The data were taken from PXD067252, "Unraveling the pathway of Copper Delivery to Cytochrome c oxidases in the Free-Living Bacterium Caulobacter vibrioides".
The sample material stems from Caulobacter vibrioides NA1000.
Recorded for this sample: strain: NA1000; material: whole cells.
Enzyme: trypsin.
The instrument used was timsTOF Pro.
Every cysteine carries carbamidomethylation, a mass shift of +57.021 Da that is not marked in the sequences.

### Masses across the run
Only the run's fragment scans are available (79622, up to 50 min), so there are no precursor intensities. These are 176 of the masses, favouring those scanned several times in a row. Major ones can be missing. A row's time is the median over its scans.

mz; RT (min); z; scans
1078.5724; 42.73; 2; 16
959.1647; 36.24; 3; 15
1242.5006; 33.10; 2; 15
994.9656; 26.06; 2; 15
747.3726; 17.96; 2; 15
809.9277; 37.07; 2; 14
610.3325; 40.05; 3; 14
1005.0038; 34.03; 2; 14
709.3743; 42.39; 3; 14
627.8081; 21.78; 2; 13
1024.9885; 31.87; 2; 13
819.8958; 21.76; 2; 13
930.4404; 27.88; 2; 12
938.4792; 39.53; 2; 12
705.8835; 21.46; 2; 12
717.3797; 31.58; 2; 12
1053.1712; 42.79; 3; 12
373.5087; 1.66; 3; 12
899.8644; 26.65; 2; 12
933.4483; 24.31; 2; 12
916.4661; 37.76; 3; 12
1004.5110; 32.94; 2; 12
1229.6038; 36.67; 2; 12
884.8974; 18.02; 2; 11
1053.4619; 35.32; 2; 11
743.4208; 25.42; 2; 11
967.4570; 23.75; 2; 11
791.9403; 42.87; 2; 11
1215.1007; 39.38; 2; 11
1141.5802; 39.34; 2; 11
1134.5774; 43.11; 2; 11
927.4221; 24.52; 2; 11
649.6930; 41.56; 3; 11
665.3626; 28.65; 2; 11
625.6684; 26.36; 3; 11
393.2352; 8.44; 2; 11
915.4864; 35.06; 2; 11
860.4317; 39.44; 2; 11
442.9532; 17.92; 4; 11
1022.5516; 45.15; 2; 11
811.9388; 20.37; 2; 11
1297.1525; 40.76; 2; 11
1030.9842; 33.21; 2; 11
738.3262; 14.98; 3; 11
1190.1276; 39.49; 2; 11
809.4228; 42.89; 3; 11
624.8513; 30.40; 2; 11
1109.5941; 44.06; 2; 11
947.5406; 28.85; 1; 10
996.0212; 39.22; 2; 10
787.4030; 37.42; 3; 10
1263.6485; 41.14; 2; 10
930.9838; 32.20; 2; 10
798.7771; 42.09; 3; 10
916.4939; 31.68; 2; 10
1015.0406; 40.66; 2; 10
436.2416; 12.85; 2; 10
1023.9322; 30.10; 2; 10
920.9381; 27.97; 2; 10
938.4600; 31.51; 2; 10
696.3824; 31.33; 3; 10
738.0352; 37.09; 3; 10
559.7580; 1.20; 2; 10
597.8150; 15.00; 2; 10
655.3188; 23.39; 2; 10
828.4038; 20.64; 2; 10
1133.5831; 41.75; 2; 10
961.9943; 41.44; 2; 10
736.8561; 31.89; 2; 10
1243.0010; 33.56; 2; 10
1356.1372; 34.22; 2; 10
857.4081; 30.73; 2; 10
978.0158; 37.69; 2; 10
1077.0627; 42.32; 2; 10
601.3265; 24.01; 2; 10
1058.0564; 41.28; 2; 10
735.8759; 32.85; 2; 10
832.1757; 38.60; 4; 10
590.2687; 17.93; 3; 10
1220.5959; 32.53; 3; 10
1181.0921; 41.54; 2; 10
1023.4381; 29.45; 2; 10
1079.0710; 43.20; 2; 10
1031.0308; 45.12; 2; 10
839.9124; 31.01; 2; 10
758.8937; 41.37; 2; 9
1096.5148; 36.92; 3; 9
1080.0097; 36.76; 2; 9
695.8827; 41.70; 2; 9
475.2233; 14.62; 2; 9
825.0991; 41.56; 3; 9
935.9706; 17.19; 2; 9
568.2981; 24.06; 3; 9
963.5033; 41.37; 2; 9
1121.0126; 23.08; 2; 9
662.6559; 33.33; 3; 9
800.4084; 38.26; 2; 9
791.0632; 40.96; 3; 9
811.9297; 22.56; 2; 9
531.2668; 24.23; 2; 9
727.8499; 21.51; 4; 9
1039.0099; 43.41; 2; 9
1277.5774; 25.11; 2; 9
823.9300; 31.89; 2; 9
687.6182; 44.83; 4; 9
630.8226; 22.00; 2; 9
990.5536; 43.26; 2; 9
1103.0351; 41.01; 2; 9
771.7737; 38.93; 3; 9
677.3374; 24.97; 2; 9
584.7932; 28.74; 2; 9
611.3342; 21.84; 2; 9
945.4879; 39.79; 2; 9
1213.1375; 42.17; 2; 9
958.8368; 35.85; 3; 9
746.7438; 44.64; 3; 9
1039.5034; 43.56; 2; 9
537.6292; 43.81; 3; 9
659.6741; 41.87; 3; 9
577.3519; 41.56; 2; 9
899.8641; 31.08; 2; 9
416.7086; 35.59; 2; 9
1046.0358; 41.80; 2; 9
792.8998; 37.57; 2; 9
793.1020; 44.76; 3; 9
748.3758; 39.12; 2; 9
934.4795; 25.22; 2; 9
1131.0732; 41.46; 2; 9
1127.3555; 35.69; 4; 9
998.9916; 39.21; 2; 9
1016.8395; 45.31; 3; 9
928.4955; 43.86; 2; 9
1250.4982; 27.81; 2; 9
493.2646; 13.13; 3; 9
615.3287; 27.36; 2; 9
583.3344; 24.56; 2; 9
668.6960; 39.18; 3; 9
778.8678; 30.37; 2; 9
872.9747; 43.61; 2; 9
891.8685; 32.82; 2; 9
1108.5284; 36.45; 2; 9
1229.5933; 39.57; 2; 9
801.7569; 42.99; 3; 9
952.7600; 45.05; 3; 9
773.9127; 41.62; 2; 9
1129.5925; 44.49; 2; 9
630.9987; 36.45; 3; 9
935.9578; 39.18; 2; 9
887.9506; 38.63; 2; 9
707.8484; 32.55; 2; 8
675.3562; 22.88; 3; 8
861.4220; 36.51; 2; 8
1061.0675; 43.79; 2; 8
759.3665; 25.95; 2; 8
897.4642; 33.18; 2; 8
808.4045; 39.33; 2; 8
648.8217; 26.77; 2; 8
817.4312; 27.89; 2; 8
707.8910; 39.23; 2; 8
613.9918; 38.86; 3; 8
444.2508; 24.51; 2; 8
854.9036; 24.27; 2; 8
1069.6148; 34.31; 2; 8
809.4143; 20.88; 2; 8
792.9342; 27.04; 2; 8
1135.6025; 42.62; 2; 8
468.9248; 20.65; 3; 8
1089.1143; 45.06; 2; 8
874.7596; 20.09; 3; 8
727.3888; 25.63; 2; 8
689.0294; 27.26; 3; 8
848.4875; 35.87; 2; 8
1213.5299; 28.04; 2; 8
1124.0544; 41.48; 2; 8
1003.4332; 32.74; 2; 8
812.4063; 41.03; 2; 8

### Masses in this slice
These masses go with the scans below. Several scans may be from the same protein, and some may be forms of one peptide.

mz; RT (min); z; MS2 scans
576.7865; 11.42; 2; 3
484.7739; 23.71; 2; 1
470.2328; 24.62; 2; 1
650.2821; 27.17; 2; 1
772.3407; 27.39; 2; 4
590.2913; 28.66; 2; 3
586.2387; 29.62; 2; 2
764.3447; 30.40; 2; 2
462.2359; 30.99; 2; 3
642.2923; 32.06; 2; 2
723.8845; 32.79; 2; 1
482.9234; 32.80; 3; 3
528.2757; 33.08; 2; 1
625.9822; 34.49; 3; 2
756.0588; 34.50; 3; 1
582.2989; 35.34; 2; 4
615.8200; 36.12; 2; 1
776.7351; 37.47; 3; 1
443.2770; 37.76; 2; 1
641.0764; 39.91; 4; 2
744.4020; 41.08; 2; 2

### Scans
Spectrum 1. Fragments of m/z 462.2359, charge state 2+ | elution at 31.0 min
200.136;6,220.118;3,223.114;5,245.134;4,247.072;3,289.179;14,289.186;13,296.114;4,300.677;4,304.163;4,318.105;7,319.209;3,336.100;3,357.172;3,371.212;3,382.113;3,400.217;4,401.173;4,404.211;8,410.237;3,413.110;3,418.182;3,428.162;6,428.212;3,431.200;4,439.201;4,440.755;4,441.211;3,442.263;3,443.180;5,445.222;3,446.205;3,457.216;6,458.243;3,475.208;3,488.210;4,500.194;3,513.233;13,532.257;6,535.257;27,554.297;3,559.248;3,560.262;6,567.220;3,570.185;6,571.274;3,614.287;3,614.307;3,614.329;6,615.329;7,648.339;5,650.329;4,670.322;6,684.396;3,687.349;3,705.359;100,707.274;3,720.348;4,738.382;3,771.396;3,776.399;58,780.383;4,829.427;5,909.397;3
Top hit: FAGLMDAAK
How sure: 99%
Other possibilities: none
From: Carbamoyl phosphate synthase small chain (carA, Q9A4J7)
Fragment annotation: 245.134 -> int LM, 289.186 -> y3, 371.212 -> b4-H2O, 404.211 -> y4, 535.257 -> y5, 648.339 -> y6, 687.349 -> y7-H2O, 705.359 -> y7, 776.399 -> y8

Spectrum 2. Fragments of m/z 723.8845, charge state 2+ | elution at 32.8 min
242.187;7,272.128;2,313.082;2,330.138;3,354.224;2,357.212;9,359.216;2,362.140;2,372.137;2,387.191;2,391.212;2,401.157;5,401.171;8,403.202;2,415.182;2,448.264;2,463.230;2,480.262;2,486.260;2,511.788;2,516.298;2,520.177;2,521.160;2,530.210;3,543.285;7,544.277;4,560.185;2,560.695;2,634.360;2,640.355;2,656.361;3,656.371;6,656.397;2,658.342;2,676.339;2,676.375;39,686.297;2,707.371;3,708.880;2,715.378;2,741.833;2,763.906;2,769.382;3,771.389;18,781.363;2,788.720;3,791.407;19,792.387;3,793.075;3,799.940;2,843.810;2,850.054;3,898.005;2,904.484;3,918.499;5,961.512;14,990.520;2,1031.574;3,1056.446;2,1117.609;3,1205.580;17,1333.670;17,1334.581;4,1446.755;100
Top hit: LKDEGLDPVAFSR
How sure: 99%
Other possibilities: none
From: NADH-ubiquinone oxidoreductase (CCNA_03538, A0A0H3CF78)
Fragment annotation: 242.187 -> b2, 357.212 -> b3, 391.212 -> y3-H2O, 415.182 -> int DEGL, 463.230 -> y4-NH3, 480.262 -> y4, 486.260 -> b4, 543.285 -> b5, 656.361 -> b6, 658.342 -> y12-H2O²⁺, 676.375 -> y6, 715.378 -> p-NH3²⁺, 771.389 -> b7, 791.407 -> y7, 904.484 -> y8, 961.512 -> y9, 1205.580 -> y11, 1333.670 -> y12, 1446.755 -> p

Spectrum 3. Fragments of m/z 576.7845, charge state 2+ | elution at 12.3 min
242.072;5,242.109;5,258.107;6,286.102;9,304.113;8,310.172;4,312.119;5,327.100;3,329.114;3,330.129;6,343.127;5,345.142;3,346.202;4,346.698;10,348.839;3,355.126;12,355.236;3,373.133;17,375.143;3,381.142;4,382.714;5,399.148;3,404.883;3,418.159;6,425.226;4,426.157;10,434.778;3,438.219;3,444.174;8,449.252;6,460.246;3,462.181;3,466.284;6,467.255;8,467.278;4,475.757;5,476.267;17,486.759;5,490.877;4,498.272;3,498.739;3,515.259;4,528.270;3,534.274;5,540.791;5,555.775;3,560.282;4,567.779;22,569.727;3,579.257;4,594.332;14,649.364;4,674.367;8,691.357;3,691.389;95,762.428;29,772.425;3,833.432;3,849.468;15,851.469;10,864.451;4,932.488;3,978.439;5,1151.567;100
Top hit: SDTSAPQKYR
How sure: 99%
Other possibilities: none
From: Uridylate kinase (pyrH, Q9A705)
Fragment annotation: 286.102 -> b3-H2O, 304.113 -> b3, 346.202 -> y5²⁺, 373.133 -> b4-H2O, 425.226 -> y7²⁺, 444.174 -> b5-H2O, 449.252 -> y3-NH3, 462.181 -> b5, 466.284 -> y3, 475.757 -> y8²⁺, 567.779 -> p-H2O²⁺, 594.332 -> y4, 674.367 -> y5-NH3, 691.389 -> y5, 762.428 -> y6, 849.468 -> y7, 932.488 -> y8-H2O, 978.439 -> b9

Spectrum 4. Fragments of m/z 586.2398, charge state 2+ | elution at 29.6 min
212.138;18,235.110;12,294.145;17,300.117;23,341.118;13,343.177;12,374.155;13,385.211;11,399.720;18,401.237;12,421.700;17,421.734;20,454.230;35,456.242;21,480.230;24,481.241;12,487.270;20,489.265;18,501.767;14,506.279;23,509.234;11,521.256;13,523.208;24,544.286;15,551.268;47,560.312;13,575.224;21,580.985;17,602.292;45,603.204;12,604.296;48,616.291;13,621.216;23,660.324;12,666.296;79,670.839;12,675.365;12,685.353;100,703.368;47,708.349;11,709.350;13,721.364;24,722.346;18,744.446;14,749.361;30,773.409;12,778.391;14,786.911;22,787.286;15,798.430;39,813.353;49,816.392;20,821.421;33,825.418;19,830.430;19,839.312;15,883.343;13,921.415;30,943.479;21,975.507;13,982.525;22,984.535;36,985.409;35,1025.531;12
Top hit: ADGDFDAWM(+15.99)K
How sure: 99%
Other possibilities: none
From: Carbamoyl phosphate synthase small chain (carA, Q9A4J7)
Fragment annotation: 294.145 -> y2, 480.230 -> y3, 487.270 -> y4-CH4SO, 551.268 -> y4, 602.292 -> y5-CH4SO, 603.204 -> b6-H2O, 621.216 -> b6, 666.296 -> y5, 749.361 -> y6-CH4SO, 813.353 -> y6, 921.415 -> y8-CH4SO, 985.409 -> y8

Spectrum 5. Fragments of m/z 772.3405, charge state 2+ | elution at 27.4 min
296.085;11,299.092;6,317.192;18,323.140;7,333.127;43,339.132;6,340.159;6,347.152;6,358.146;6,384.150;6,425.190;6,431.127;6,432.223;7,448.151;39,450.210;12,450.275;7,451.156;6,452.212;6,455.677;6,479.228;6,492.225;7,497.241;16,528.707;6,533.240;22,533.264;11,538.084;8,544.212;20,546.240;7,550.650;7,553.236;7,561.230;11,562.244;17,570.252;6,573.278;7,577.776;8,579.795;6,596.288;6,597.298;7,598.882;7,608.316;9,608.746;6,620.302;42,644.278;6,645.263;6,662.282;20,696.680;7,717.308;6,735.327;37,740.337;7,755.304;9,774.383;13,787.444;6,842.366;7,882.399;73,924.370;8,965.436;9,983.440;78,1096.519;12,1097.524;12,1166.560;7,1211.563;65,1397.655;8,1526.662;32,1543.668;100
Top hit: M(+15.99)GQDLTFDSTDAAR
How sure: 99%
Other possibilities: none
From: NADH-ubiquinone oxidoreductase (CCNA_03538, A0A0H3CF78)
Fragment annotation: 317.192 -> y3, 333.127 -> b3, 384.150 -> b4-CH4SO, 431.127 -> b4-NH3, 432.223 -> y4, 448.151 -> b4, 492.225 -> y9²⁺, 533.240 -> a5, 533.264 -> y5, 544.212 -> b5-NH3, 561.230 -> b5, 620.302 -> y6, 644.278 -> b6-H2O, 645.263 -> b6-NH3, 662.282 -> b6, 717.308 -> y7-H2O, 735.327 -> y7, 740.337 -> p-CH4SO²⁺, 882.399 -> y8, 924.370 -> b8, 965.436 -> y9-H2O, 983.440 -> y9, 1096.519 -> y10, 1097.524 -> y10 M+1, 1211.563 -> y11, 1543.668 -> p

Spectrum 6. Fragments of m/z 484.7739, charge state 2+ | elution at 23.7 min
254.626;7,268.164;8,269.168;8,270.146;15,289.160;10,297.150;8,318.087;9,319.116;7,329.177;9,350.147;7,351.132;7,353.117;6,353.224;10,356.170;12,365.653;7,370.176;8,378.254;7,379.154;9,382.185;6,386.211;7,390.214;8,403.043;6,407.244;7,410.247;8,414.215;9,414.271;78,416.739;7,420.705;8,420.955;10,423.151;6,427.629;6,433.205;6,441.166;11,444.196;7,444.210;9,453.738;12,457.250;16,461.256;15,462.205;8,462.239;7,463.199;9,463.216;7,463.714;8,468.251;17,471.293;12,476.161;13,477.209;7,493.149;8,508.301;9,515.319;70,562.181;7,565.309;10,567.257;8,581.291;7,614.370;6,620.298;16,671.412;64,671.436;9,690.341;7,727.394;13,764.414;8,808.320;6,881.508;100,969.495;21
Top hit: unknown

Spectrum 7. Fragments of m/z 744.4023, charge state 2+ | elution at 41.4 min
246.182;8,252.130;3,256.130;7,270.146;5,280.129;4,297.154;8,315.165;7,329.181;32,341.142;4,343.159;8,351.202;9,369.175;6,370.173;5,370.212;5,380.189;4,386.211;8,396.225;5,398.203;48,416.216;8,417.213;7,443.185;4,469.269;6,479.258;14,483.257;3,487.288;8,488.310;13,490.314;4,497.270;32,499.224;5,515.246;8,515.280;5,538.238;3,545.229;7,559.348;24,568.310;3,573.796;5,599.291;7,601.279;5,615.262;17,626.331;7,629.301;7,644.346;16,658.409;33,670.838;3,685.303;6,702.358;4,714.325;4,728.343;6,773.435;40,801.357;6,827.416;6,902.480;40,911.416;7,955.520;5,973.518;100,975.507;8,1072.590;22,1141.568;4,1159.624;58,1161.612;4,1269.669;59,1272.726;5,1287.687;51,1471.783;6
Top hit: TVQSVAEDVAEIVK
How sure: 99%
Other possibilities: none
From: Uridylate kinase (pyrH, Q9A705)
Fragment annotation: 246.182 -> y2, 297.154 -> int VQS-H2O, 315.165 -> int VQS, 329.181 -> b3, 398.203 -> b4-H2O, 416.216 -> b4, 487.288 -> a5, 488.310 -> y4, 497.270 -> b5-H2O, 515.280 -> b5, 559.348 -> y5, 568.310 -> b6-H2O, 644.346 -> y12²⁺, 658.409 -> y6, 773.435 -> y7, 902.480 -> y8, 955.520 -> y9-H2O, 973.518 -> y9, 1072.590 -> y10, 1159.624 -> y11, 1269.669 -> y12-H2O, 1287.687 -> y12

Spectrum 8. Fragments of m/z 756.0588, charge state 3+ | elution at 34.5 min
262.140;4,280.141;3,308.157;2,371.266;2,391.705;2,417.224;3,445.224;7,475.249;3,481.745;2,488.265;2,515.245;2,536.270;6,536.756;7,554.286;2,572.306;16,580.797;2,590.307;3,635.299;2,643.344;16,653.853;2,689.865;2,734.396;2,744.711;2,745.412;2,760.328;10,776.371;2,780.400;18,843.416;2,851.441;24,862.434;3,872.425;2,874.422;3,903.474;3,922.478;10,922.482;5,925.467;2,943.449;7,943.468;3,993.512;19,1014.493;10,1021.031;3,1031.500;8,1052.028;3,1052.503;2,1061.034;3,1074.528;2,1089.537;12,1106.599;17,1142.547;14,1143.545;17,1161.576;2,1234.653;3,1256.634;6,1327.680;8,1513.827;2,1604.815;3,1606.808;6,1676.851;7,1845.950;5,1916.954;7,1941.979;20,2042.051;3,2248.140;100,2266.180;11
Top hit: QPVHAEDLAAGALAAAHAPAAADK
How sure: 99%
Other possibilities: none
From: NADH-ubiquinone oxidoreductase (CCNA_03538, A0A0H3CF78)
Fragment annotation: 262.140 -> y2, 280.141 -> int AAH, 308.157 -> b3-NH3, 417.224 -> y9-H2O²⁺, 445.224 -> b4-NH3, 475.249 -> y5, 536.270 -> b11-H2O²⁺, 536.756 -> b11-NH3²⁺, 572.306 -> y6, 580.797 -> b12²⁺, 643.344 -> y7, 745.412 -> y17²⁺, 760.328 -> b7-NH3, 780.400 -> y8, 851.441 -> y9, 872.425 -> b8-H2O, 922.478 -> y10, 943.468 -> b9-H2O, 993.512 -> y11, 1014.493 -> b10-H2O, 1021.031 -> y22²⁺, 1052.028 -> b23-NH3²⁺, 1061.034 -> y23-NH3²⁺, 1089.537 -> b11, 1106.599 -> y12, 1143.545 -> b12-NH3, 1234.653 -> y14, 1256.634 -> b13-NH3, 1327.680 -> b14-NH3, 1606.808 -> b17-NH3, 1676.851 -> b18-H2O, 1845.950 -> b20-NH3, 1916.954 -> b21-NH3, 1941.979 -> y21

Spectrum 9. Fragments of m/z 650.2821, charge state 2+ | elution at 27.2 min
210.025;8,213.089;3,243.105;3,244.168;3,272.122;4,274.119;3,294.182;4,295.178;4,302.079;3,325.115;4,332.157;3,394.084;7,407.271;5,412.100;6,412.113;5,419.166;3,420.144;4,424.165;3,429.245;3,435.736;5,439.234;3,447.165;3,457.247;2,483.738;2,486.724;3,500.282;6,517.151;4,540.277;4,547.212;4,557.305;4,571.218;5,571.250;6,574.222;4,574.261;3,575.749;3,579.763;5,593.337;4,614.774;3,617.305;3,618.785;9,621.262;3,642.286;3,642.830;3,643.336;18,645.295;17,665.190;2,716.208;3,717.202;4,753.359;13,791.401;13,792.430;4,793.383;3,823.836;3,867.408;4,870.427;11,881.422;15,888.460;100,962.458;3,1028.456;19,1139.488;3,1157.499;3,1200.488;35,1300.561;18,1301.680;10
Top hit: AAEM(+15.99)QCDALFK
How sure: 90%
Other possibilities: none
From: Uridylate kinase (pyrH, Q9A705)
Fragment annotation: 272.122 -> b3, 294.182 -> y2, 407.271 -> y3, 419.166 -> b4, 547.212 -> b5, 593.337 -> y5, 614.774 -> y10²⁺, 753.359 -> y6, 881.422 -> y7, 1028.456 -> y8, 1139.488 -> y9-H2O, 1157.499 -> y9

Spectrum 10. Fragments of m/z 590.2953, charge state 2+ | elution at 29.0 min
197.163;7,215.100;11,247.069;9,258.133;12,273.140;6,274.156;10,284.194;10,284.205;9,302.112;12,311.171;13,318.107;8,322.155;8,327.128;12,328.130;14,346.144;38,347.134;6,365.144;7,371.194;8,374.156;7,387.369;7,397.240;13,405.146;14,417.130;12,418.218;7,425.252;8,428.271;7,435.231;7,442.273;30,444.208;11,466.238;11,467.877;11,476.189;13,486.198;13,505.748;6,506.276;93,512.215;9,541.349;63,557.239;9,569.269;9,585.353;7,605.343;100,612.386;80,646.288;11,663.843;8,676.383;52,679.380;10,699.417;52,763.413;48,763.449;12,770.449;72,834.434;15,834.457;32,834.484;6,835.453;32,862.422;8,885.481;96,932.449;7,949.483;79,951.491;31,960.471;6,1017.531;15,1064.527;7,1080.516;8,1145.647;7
Top hit: VMDASAVALM(+15.99)R
How sure: 99%
Other possibilities: none
From: Uridylate kinase (pyrH, Q9A705)
Fragment annotation: 322.155 -> y2, 328.130 -> b3-H2O, 346.144 -> b3, 405.146 -> int MDAS, 418.218 -> y3-NH3, 435.231 -> y3, 466.238 -> y9-H2O²⁺, 486.198 -> b5-H2O, 506.276 -> y4, 541.349 -> y5-CH4SO, 557.239 -> b6-H2O, 605.343 -> y5, 612.386 -> y6-CH4SO, 676.383 -> y6, 699.417 -> y7-CH4SO, 763.413 -> y7, 770.449 -> y8-CH4SO, 834.457 -> y8, 835.453 -> y8 M+1, 885.481 -> y9-CH4SO, 932.449 -> y9-NH3, 949.483 -> y9, 1080.516 -> y10

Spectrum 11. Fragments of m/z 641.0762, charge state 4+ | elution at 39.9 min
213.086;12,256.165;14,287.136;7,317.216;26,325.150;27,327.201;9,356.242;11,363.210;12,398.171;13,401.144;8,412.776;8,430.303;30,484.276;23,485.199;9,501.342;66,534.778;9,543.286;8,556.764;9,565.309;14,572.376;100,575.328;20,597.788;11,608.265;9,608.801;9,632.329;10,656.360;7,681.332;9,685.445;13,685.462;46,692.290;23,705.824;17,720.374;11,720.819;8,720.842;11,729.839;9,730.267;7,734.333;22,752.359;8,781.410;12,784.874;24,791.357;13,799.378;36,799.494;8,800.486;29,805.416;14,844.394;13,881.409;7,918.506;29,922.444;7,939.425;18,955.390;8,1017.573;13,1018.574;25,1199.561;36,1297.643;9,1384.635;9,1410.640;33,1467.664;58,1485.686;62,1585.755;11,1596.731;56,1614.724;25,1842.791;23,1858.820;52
Top hit: ETGMPHGVIAHSPDGQFDLAALVAK
How sure: 90%
Other possibilities: none
From: Carbamoyl phosphate synthase small chain (carA, Q9A4J7)
Fragment annotation: 213.086 -> b2-H2O, 256.165 -> int LAA, 317.216 -> y3, 401.144 -> b4-H2O, 430.303 -> y4, 501.342 -> y5, 556.764 -> b11-H2O²⁺, 572.376 -> y6, 575.328 -> int PHGVIA, 685.462 -> y7, 692.290 -> b7-H2O, 791.357 -> b8-H2O, 800.486 -> y8, 881.409 -> b17²⁺, 922.444 -> b9, 1199.561 -> b12-H2O, 1596.731 -> b16-H2O, 1614.724 -> b16, 1858.820 -> b18-H2O

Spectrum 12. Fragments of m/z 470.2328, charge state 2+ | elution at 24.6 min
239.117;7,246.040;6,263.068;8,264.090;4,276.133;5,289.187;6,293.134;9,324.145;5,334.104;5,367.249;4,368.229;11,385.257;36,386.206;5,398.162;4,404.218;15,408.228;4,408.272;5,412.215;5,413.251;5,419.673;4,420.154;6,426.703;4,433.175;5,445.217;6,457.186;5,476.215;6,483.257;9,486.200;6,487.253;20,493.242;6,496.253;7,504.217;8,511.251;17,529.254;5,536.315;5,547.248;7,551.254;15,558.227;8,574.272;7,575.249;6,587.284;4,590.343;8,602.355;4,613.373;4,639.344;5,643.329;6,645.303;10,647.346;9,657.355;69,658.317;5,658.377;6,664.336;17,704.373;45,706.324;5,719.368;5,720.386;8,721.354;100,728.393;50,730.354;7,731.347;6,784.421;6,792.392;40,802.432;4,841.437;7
Against scan 1, this peptide measures about 15.99 Da heavier. Recurring here: that scan's y3 and y4. Moved by the same mass: scan 1's y5 to 551.254, y6 to 664.336, y7 to 721.354, y8 to 792.392.
Top hit: FAGLM(+15.99)DAAK
How sure: 99%
Other possibilities: none
From: Carbamoyl phosphate synthase small chain (carA, Q9A4J7)
Fragment annotation: 276.133 -> b3, 289.187 -> y3, 386.206 -> y4-H2O, 404.218 -> y4, 433.175 -> int GLM(+15.99)D, 487.253 -> y5-CH4SO, 551.254 -> y5, 587.284 -> b6-CH4SO, 657.355 -> y7-CH4SO, 658.317 -> b7-CH4SO, 664.336 -> y6, 721.354 -> y7, 728.393 -> y8-CH4SO, 792.392 -> y8

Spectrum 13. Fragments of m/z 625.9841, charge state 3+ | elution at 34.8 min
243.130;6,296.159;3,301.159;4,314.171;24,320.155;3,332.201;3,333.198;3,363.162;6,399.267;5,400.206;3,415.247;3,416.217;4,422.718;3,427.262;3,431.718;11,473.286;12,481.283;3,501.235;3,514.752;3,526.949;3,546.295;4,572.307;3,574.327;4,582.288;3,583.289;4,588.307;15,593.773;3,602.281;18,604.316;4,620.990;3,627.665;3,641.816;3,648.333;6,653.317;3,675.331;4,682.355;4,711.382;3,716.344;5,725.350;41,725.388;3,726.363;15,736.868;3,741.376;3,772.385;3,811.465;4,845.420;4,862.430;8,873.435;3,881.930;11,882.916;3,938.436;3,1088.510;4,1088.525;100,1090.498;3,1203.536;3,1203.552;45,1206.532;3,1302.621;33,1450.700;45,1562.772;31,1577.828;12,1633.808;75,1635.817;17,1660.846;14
Top hit: LEALFVDPEHHDAGIGR
How sure: 99%
Other possibilities: none
From: Acetyltransferase, GNAT family (CCNA_02348, A0A0H3CBV0)
Fragment annotation: 296.159 -> b3-H2O, 314.171 -> b3, 422.718 -> y8-H2O²⁺, 431.718 -> y8²⁺, 473.286 -> y5, 574.327 -> b5, 588.307 -> y6, 593.773 -> y11-NH3²⁺, 602.281 -> y11²⁺, 716.344 -> y13-H2O²⁺, 725.350 -> y13²⁺, 862.430 -> y8, 881.930 -> y16²⁺, 1088.525 -> y10, 1203.552 -> y11, 1302.621 -> y12, 1562.772 -> y14, 1633.808 -> y15

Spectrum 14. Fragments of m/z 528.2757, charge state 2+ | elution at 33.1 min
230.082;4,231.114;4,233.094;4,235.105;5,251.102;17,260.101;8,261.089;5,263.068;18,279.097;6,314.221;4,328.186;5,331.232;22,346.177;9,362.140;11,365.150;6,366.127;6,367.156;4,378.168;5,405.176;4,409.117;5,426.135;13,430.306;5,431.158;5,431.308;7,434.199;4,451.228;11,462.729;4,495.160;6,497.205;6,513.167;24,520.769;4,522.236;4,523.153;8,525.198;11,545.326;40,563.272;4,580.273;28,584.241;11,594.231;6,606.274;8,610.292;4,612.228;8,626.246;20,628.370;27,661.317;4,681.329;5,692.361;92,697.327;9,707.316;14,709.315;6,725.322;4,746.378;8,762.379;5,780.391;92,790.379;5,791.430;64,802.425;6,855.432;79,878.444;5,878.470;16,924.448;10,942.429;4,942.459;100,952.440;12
Top hit: LSYM(+15.99)DVLAK
How sure: 99%
Other possibilities: none
From: Uridylate kinase (pyrH, Q9A705)
Fragment annotation: 251.102 -> int SY, 263.068 -> int M(+15.99)D, 328.186 -> int DVL, 331.232 -> y3, 346.177 -> b3-H2O, 430.306 -> y4, 462.729 -> y8-H2O²⁺, 513.167 -> int SYM(+15.99)D, 525.198 -> int YM(+15.99)DV, 545.326 -> y5, 626.246 -> b5, 661.317 -> b6-CH4SO, 692.361 -> y6, 707.316 -> b6-H2O, 725.322 -> b6, 791.430 -> y7-CH4SO, 855.432 -> y7, 924.448 -> y8-H2O, 942.459 -> y8

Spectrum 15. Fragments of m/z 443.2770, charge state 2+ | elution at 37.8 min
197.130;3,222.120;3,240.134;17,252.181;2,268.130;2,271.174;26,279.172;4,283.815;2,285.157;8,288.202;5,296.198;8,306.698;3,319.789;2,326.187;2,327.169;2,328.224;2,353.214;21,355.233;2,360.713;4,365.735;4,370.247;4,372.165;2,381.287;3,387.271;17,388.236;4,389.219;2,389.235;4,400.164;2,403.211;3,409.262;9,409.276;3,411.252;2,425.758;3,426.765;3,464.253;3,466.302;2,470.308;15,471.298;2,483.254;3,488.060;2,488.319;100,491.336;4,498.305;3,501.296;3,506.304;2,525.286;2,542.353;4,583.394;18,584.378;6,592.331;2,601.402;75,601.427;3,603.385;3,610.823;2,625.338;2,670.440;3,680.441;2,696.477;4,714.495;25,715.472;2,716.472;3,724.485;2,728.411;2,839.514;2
Top hit: GNLLTVLR
How sure: 99%
Other possibilities: none
From: Uridylate kinase (pyrH, Q9A705)
Fragment annotation: 268.130 -> b3-NH3, 271.174 -> y2-NH3, 285.157 -> b3, 288.202 -> y2, 328.224 -> int LLT, 370.247 -> y3-NH3, 387.271 -> y3, 470.308 -> y4-H2O, 488.319 -> y4, 583.394 -> y5-H2O, 584.378 -> y5-NH3, 601.402 -> y5, 696.477 -> y6-H2O

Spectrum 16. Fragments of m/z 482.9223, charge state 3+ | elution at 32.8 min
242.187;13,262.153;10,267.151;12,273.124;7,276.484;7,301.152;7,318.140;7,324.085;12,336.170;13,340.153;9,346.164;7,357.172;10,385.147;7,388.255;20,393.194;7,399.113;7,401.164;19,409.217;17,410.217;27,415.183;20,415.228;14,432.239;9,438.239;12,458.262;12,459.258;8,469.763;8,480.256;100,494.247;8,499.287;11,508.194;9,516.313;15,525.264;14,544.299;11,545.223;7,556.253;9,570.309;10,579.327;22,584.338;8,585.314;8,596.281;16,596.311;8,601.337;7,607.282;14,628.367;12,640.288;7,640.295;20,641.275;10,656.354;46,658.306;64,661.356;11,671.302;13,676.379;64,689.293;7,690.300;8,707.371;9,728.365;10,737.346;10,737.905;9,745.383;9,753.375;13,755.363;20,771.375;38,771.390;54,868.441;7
The same neutral mass as scan 2, at another charge and at about the same time. Recurring here: scan 2's b2, b6, b7, y4 and y6.
Top hit: LKDEGLDPVAFSR
How sure: 99%
Other possibilities: none
From: NADH-ubiquinone oxidoreductase (CCNA_03538, A0A0H3CF78)
Fragment annotation: 242.187 -> b2, 262.153 -> y2, 409.217 -> y3, 415.183 -> int DEGL, 480.256 -> y4, 525.264 -> b5-H2O, 579.327 -> y5, 628.367 -> a6, 656.354 -> b6, 676.379 -> y6, 753.375 -> b7-H2O, 771.390 -> b7, 868.441 -> b8
Likely also present: LKIDMVNDQLAGK, charge 3, m/z 482.26; its peaks: 388.255 -> y4, 516.313 -> y5, 601.337 -> b5, 745.383 -> y7

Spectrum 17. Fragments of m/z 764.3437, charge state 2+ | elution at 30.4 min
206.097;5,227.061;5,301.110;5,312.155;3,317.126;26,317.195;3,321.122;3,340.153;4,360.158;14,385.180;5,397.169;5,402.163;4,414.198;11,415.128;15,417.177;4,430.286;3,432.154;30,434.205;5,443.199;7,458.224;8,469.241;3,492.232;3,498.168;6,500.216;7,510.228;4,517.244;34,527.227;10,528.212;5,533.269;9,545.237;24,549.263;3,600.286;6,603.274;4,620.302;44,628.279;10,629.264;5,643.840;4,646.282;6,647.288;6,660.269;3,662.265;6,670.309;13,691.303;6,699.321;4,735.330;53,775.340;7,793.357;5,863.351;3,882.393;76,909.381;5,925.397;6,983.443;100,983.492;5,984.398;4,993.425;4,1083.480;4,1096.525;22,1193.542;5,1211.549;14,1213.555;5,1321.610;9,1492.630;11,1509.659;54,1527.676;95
Relative to scan 5, this peptide measures about 15.99 Da lighter. The peaks in common include that scan's y5, y6, y7, y8, y9, y9²⁺, y10 and y11. Moved by the same mass: scan 5's b3 to 317.126, b4 to 432.154, b5 to 545.237, b6 to 646.282.
Top hit: MGQDLTFDSTDAAR
How sure: 99%
Other possibilities: none
From: NADH-ubiquinone oxidoreductase (CCNA_03538, A0A0H3CF78)
Fragment annotation: 317.126 -> b3, 317.195 -> y3, 414.198 -> int GQDL, 415.128 -> b4-NH3, 432.154 -> b4, 458.224 -> int QDLT, 492.232 -> y9²⁺, 517.244 -> a5, 527.227 -> b5-H2O, 528.212 -> b5-NH3, 533.269 -> y5, 545.237 -> b5, 603.274 -> y6-NH3, 620.302 -> y6, 628.279 -> b6-H2O, 629.264 -> b6-NH3, 646.282 -> b6, 670.309 -> y12²⁺, 735.330 -> y7, 775.340 -> b7-H2O, 793.357 -> b7, 882.393 -> y8, 983.443 -> y9, 1096.525 -> y10, 1193.542 -> y11-H2O, 1211.549 -> y11, 1321.610 -> y12-H2O, 1527.676 -> p

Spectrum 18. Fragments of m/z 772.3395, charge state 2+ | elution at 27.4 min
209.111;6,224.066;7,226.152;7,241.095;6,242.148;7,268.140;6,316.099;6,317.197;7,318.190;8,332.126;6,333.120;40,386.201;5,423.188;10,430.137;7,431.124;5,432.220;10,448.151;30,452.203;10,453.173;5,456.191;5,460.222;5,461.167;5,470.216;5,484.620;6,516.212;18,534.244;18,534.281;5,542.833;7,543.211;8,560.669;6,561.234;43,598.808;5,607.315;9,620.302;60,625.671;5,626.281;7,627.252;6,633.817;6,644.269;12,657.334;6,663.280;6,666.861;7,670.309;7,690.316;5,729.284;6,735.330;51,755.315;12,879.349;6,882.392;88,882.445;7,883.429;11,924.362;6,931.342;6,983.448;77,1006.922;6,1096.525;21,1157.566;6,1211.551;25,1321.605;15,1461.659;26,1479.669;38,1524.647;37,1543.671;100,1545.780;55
The same precursor as scan 5 and at about the same time. Shared peaks include that scan's y3, y4, y6, y7, y8, y9, y10 and y11.
Top hit: M(+15.99)GQDLTFDSTDAAR
How sure: 99%
Other possibilities: none
From: NADH-ubiquinone oxidoreductase (CCNA_03538, A0A0H3CF78)
Fragment annotation: 316.099 -> b3-NH3, 317.197 -> y3, 333.120 -> b3, 430.137 -> b4-H2O, 431.124 -> b4-NH3, 432.220 -> y4, 448.151 -> b4, 561.234 -> b5, 620.302 -> y6, 644.269 -> b6-H2O, 670.309 -> y12²⁺, 690.316 -> y13-NH3²⁺, 735.330 -> y7, 882.392 -> y8, 924.362 -> b8, 983.448 -> y9, 1096.525 -> y10, 1211.551 -> y11, 1321.605 -> y12-H2O, 1543.671 -> p

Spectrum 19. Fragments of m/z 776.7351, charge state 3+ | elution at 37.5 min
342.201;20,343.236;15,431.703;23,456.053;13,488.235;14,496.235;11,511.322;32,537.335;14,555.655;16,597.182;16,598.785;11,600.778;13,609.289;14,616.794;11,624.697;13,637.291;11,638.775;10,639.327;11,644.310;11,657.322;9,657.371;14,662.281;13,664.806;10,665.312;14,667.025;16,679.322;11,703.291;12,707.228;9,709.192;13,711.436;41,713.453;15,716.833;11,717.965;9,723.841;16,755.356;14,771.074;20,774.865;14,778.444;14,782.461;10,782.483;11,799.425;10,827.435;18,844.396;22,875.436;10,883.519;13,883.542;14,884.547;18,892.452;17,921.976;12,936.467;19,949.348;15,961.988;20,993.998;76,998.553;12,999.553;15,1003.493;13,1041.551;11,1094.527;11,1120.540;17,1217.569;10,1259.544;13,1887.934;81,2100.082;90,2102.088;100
Top hit: VEIVSM(+15.99)NHGFTVDTASLPAPVK
How sure: 90%
Other possibilities: none
From: Carbamoyl phosphate synthase small chain (carA, Q9A4J7)
Fragment annotation: 342.201 -> b3, 343.236 -> y3, 511.322 -> y5, 657.322 -> b6-H2O, 711.436 -> y7, 771.074 -> p-NH3³⁺, 782.483 -> y8, 827.435 -> y16²⁺, 844.396 -> b16-NH3²⁺, 883.519 -> y9, 892.452 -> y17-NH3²⁺, 993.998 -> y19²⁺, 998.553 -> y10, 999.553 -> y10 M+1, 1041.551 -> y20-H2O²⁺, 1887.934 -> y18, 2100.082 -> y20

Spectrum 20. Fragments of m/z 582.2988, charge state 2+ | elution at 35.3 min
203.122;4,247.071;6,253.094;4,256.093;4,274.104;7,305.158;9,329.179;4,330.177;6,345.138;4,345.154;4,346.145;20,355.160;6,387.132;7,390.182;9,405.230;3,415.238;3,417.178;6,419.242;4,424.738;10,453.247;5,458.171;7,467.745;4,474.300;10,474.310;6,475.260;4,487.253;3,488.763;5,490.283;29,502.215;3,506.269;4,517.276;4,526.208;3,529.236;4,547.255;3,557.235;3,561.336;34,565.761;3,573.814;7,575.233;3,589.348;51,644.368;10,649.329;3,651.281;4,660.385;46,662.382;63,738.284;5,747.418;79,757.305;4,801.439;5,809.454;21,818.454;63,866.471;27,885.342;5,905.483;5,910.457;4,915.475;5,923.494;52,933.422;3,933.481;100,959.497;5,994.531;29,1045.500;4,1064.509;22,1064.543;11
Relative to scan 10, this peptide measures about 15.99 Da lighter. Shared peaks include scan 10's b3. Shifted by that mass: scan 10's y3 to 419.242, y4 to 490.283, y5 to 589.348, y6 to 660.385, y7 to 747.418.
Top hit: VMDASAVALMR
How sure: 99%
Other possibilities: none
From: Uridylate kinase (pyrH, Q9A705)
Fragment annotation: 203.122 -> a2, 256.093 -> int DAS-H2O, 274.104 -> int DAS, 329.179 -> int ASAV, 345.138 -> int DASA, 346.145 -> b3, 415.238 -> int VALM, 417.178 -> b4, 419.242 -> y3, 490.283 -> y4, 557.235 -> b6-H2O, 589.348 -> y5, 660.385 -> y6, 747.418 -> y7, 818.454 -> y8, 915.475 -> y9-H2O, 933.481 -> y9
Likely also present: GLAGGFTSSIVR, charge 2, m/z 582.82; its peaks: 474.300 -> y4, 561.336 -> y5, 662.382 -> y6, 809.454 -> y7, 866.471 -> y8, 923.494 -> y9, 994.531 -> y10

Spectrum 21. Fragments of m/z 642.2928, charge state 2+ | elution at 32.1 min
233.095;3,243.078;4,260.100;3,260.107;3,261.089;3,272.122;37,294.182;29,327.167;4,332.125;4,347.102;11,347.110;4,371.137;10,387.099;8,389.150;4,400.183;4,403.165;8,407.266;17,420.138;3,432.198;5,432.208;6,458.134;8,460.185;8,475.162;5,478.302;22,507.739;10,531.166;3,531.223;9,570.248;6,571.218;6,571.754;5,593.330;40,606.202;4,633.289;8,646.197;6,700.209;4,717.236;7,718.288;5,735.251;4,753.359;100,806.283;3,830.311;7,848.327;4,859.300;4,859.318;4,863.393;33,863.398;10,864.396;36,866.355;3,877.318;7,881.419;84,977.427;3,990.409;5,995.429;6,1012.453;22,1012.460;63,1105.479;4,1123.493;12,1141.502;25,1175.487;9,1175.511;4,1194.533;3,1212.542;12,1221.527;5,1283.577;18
Compared with scan 9, the neutral mass is about 15.98 Da lighter. The peaks in common include that scan's b3, y2, y3, y5, y6 and y7. Shifted by that mass: scan 9's b5 to 531.223, y8 to 1012.460, y9 to 1141.502.
Top hit: AAEMQCDALFK
How sure: 99%
Other possibilities: none
From: Uridylate kinase (pyrH, Q9A705)
Fragment annotation: 233.095 -> int EM-CO, 243.078 -> int EM-H2O, 260.107 -> int MQ, 261.089 -> int EM, 272.122 -> b3, 294.182 -> y2, 332.125 -> int AEM, 347.102 -> int CDA, 371.137 -> int EMQ-H2O, 389.150 -> int EMQ, 403.165 -> b4, 407.266 -> y3, 420.138 -> int MQC, 432.208 -> y7-H2O²⁺, 460.185 -> int AEMQ, 475.162 -> int QCDA, 478.302 -> y4, 531.223 -> b5, 593.330 -> y5, 633.289 -> p-H2O²⁺, 753.359 -> y6, 806.283 -> b7, 864.396 -> y7-NH3, 877.318 -> b8, 881.419 -> y7, 990.409 -> b9, 995.429 -> y8-NH3, 1012.460 -> y8, 1123.493 -> y9-H2O, 1141.502 -> y9, 1194.533 -> y10-H2O, 1212.542 -> y10, 1283.577 -> p

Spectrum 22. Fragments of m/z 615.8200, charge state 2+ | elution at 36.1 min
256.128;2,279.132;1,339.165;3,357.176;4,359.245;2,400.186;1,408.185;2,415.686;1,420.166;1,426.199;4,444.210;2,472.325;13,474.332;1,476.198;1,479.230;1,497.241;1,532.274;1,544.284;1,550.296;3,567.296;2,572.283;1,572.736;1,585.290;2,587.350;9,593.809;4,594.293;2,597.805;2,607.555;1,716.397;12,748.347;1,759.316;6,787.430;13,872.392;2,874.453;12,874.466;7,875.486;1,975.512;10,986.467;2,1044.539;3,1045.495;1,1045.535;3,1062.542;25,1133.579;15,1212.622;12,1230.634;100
Top hit: PASTSAEDILAR
How sure: 99%
Other possibilities: none
From: Carbamoyl phosphate synthase small chain (carA, Q9A4J7)
Fragment annotation: 256.128 -> b3, 339.165 -> b4-H2O, 357.176 -> b4, 359.245 -> y3, 426.199 -> b5-H2O, 444.210 -> b5, 472.325 -> y4, 497.241 -> b6-H2O, 567.296 -> y11²⁺, 587.350 -> y5, 716.397 -> y6, 759.316 -> b8, 787.430 -> y7, 872.392 -> b9, 874.466 -> y8, 975.512 -> y9, 1044.539 -> y10-H2O, 1045.535 -> y10-H2O M+1, 1062.542 -> y10, 1133.579 -> y11, 1230.634 -> p

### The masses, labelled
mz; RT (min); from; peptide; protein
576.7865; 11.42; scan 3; SDTSAPQKYR; pyrH
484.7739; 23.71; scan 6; not assigned; -
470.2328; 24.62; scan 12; FAGLM(+15.99)DAAK; carA
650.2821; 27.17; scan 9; AAEM(+15.99)QCDALFK; pyrH
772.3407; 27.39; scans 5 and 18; M(+15.99)GQDLTFDSTDAAR; NADH-ubiquinone oxidoreductase (A0A0H3CF78)
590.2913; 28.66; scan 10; VMDASAVALM(+15.99)R; pyrH
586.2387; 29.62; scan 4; ADGDFDAWM(+15.99)K; carA
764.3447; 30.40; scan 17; MGQDLTFDSTDAAR; NADH-ubiquinone oxidoreductase (A0A0H3CF78)
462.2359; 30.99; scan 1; FAGLMDAAK; carA
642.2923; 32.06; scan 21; AAEMQCDALFK; pyrH
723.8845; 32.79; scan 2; LKDEGLDPVAFSR; NADH-ubiquinone oxidoreductase (A0A0H3CF78)
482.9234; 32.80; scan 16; LKDEGLDPVAFSR; NADH-ubiquinone oxidoreductase (A0A0H3CF78)
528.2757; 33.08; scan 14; LSYM(+15.99)DVLAK; pyrH
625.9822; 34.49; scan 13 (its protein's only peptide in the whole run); LEALFVDPEHHDAGIGR; Acetyltransferase, GNAT family (A0A0H3CBV0) (rests on one peptide)
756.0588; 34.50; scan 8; QPVHAEDLAAGALAAAHAPAAADK; NADH-ubiquinone oxidoreductase (A0A0H3CF78)
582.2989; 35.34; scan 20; VMDASAVALMR; pyrH
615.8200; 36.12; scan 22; PASTSAEDILAR; carA
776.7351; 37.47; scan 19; VEIVSM(+15.99)NHGFTVDTASLPAPVK; carA
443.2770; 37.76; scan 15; GNLLTVLR; pyrH
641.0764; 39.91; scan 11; ETGMPHGVIAHSPDGQFDLAALVAK; carA
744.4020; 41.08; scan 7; TVQSVAEDVAEIVK; pyrH

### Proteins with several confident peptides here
- Scans 1, 4, 11, 12, 19 and 22: 5 peptides of Carbamoyl phosphate synthase small chain (carA, Q9A4J7). These scans cover residues 104-113, 134-158, 229-240, 315-336 and 380-388 of its 388 residues.
- Scans 2, 5, 8, 16, 17 and 18: 3 peptides of NADH-ubiquinone oxidoreductase (CCNA_03538, A0A0H3CF78). These scans cover residues 28-40, 178-201 and 260-273 of its 289 residues.
- Scans 3, 7, 9, 10, 14, 15, 20 and 21: 6 peptides of Uridylate kinase (pyrH, Q9A705). These scans cover residues 2-11, 34-47, 154-164, 188-196, 200-210 and 225-232 of its 246 residues.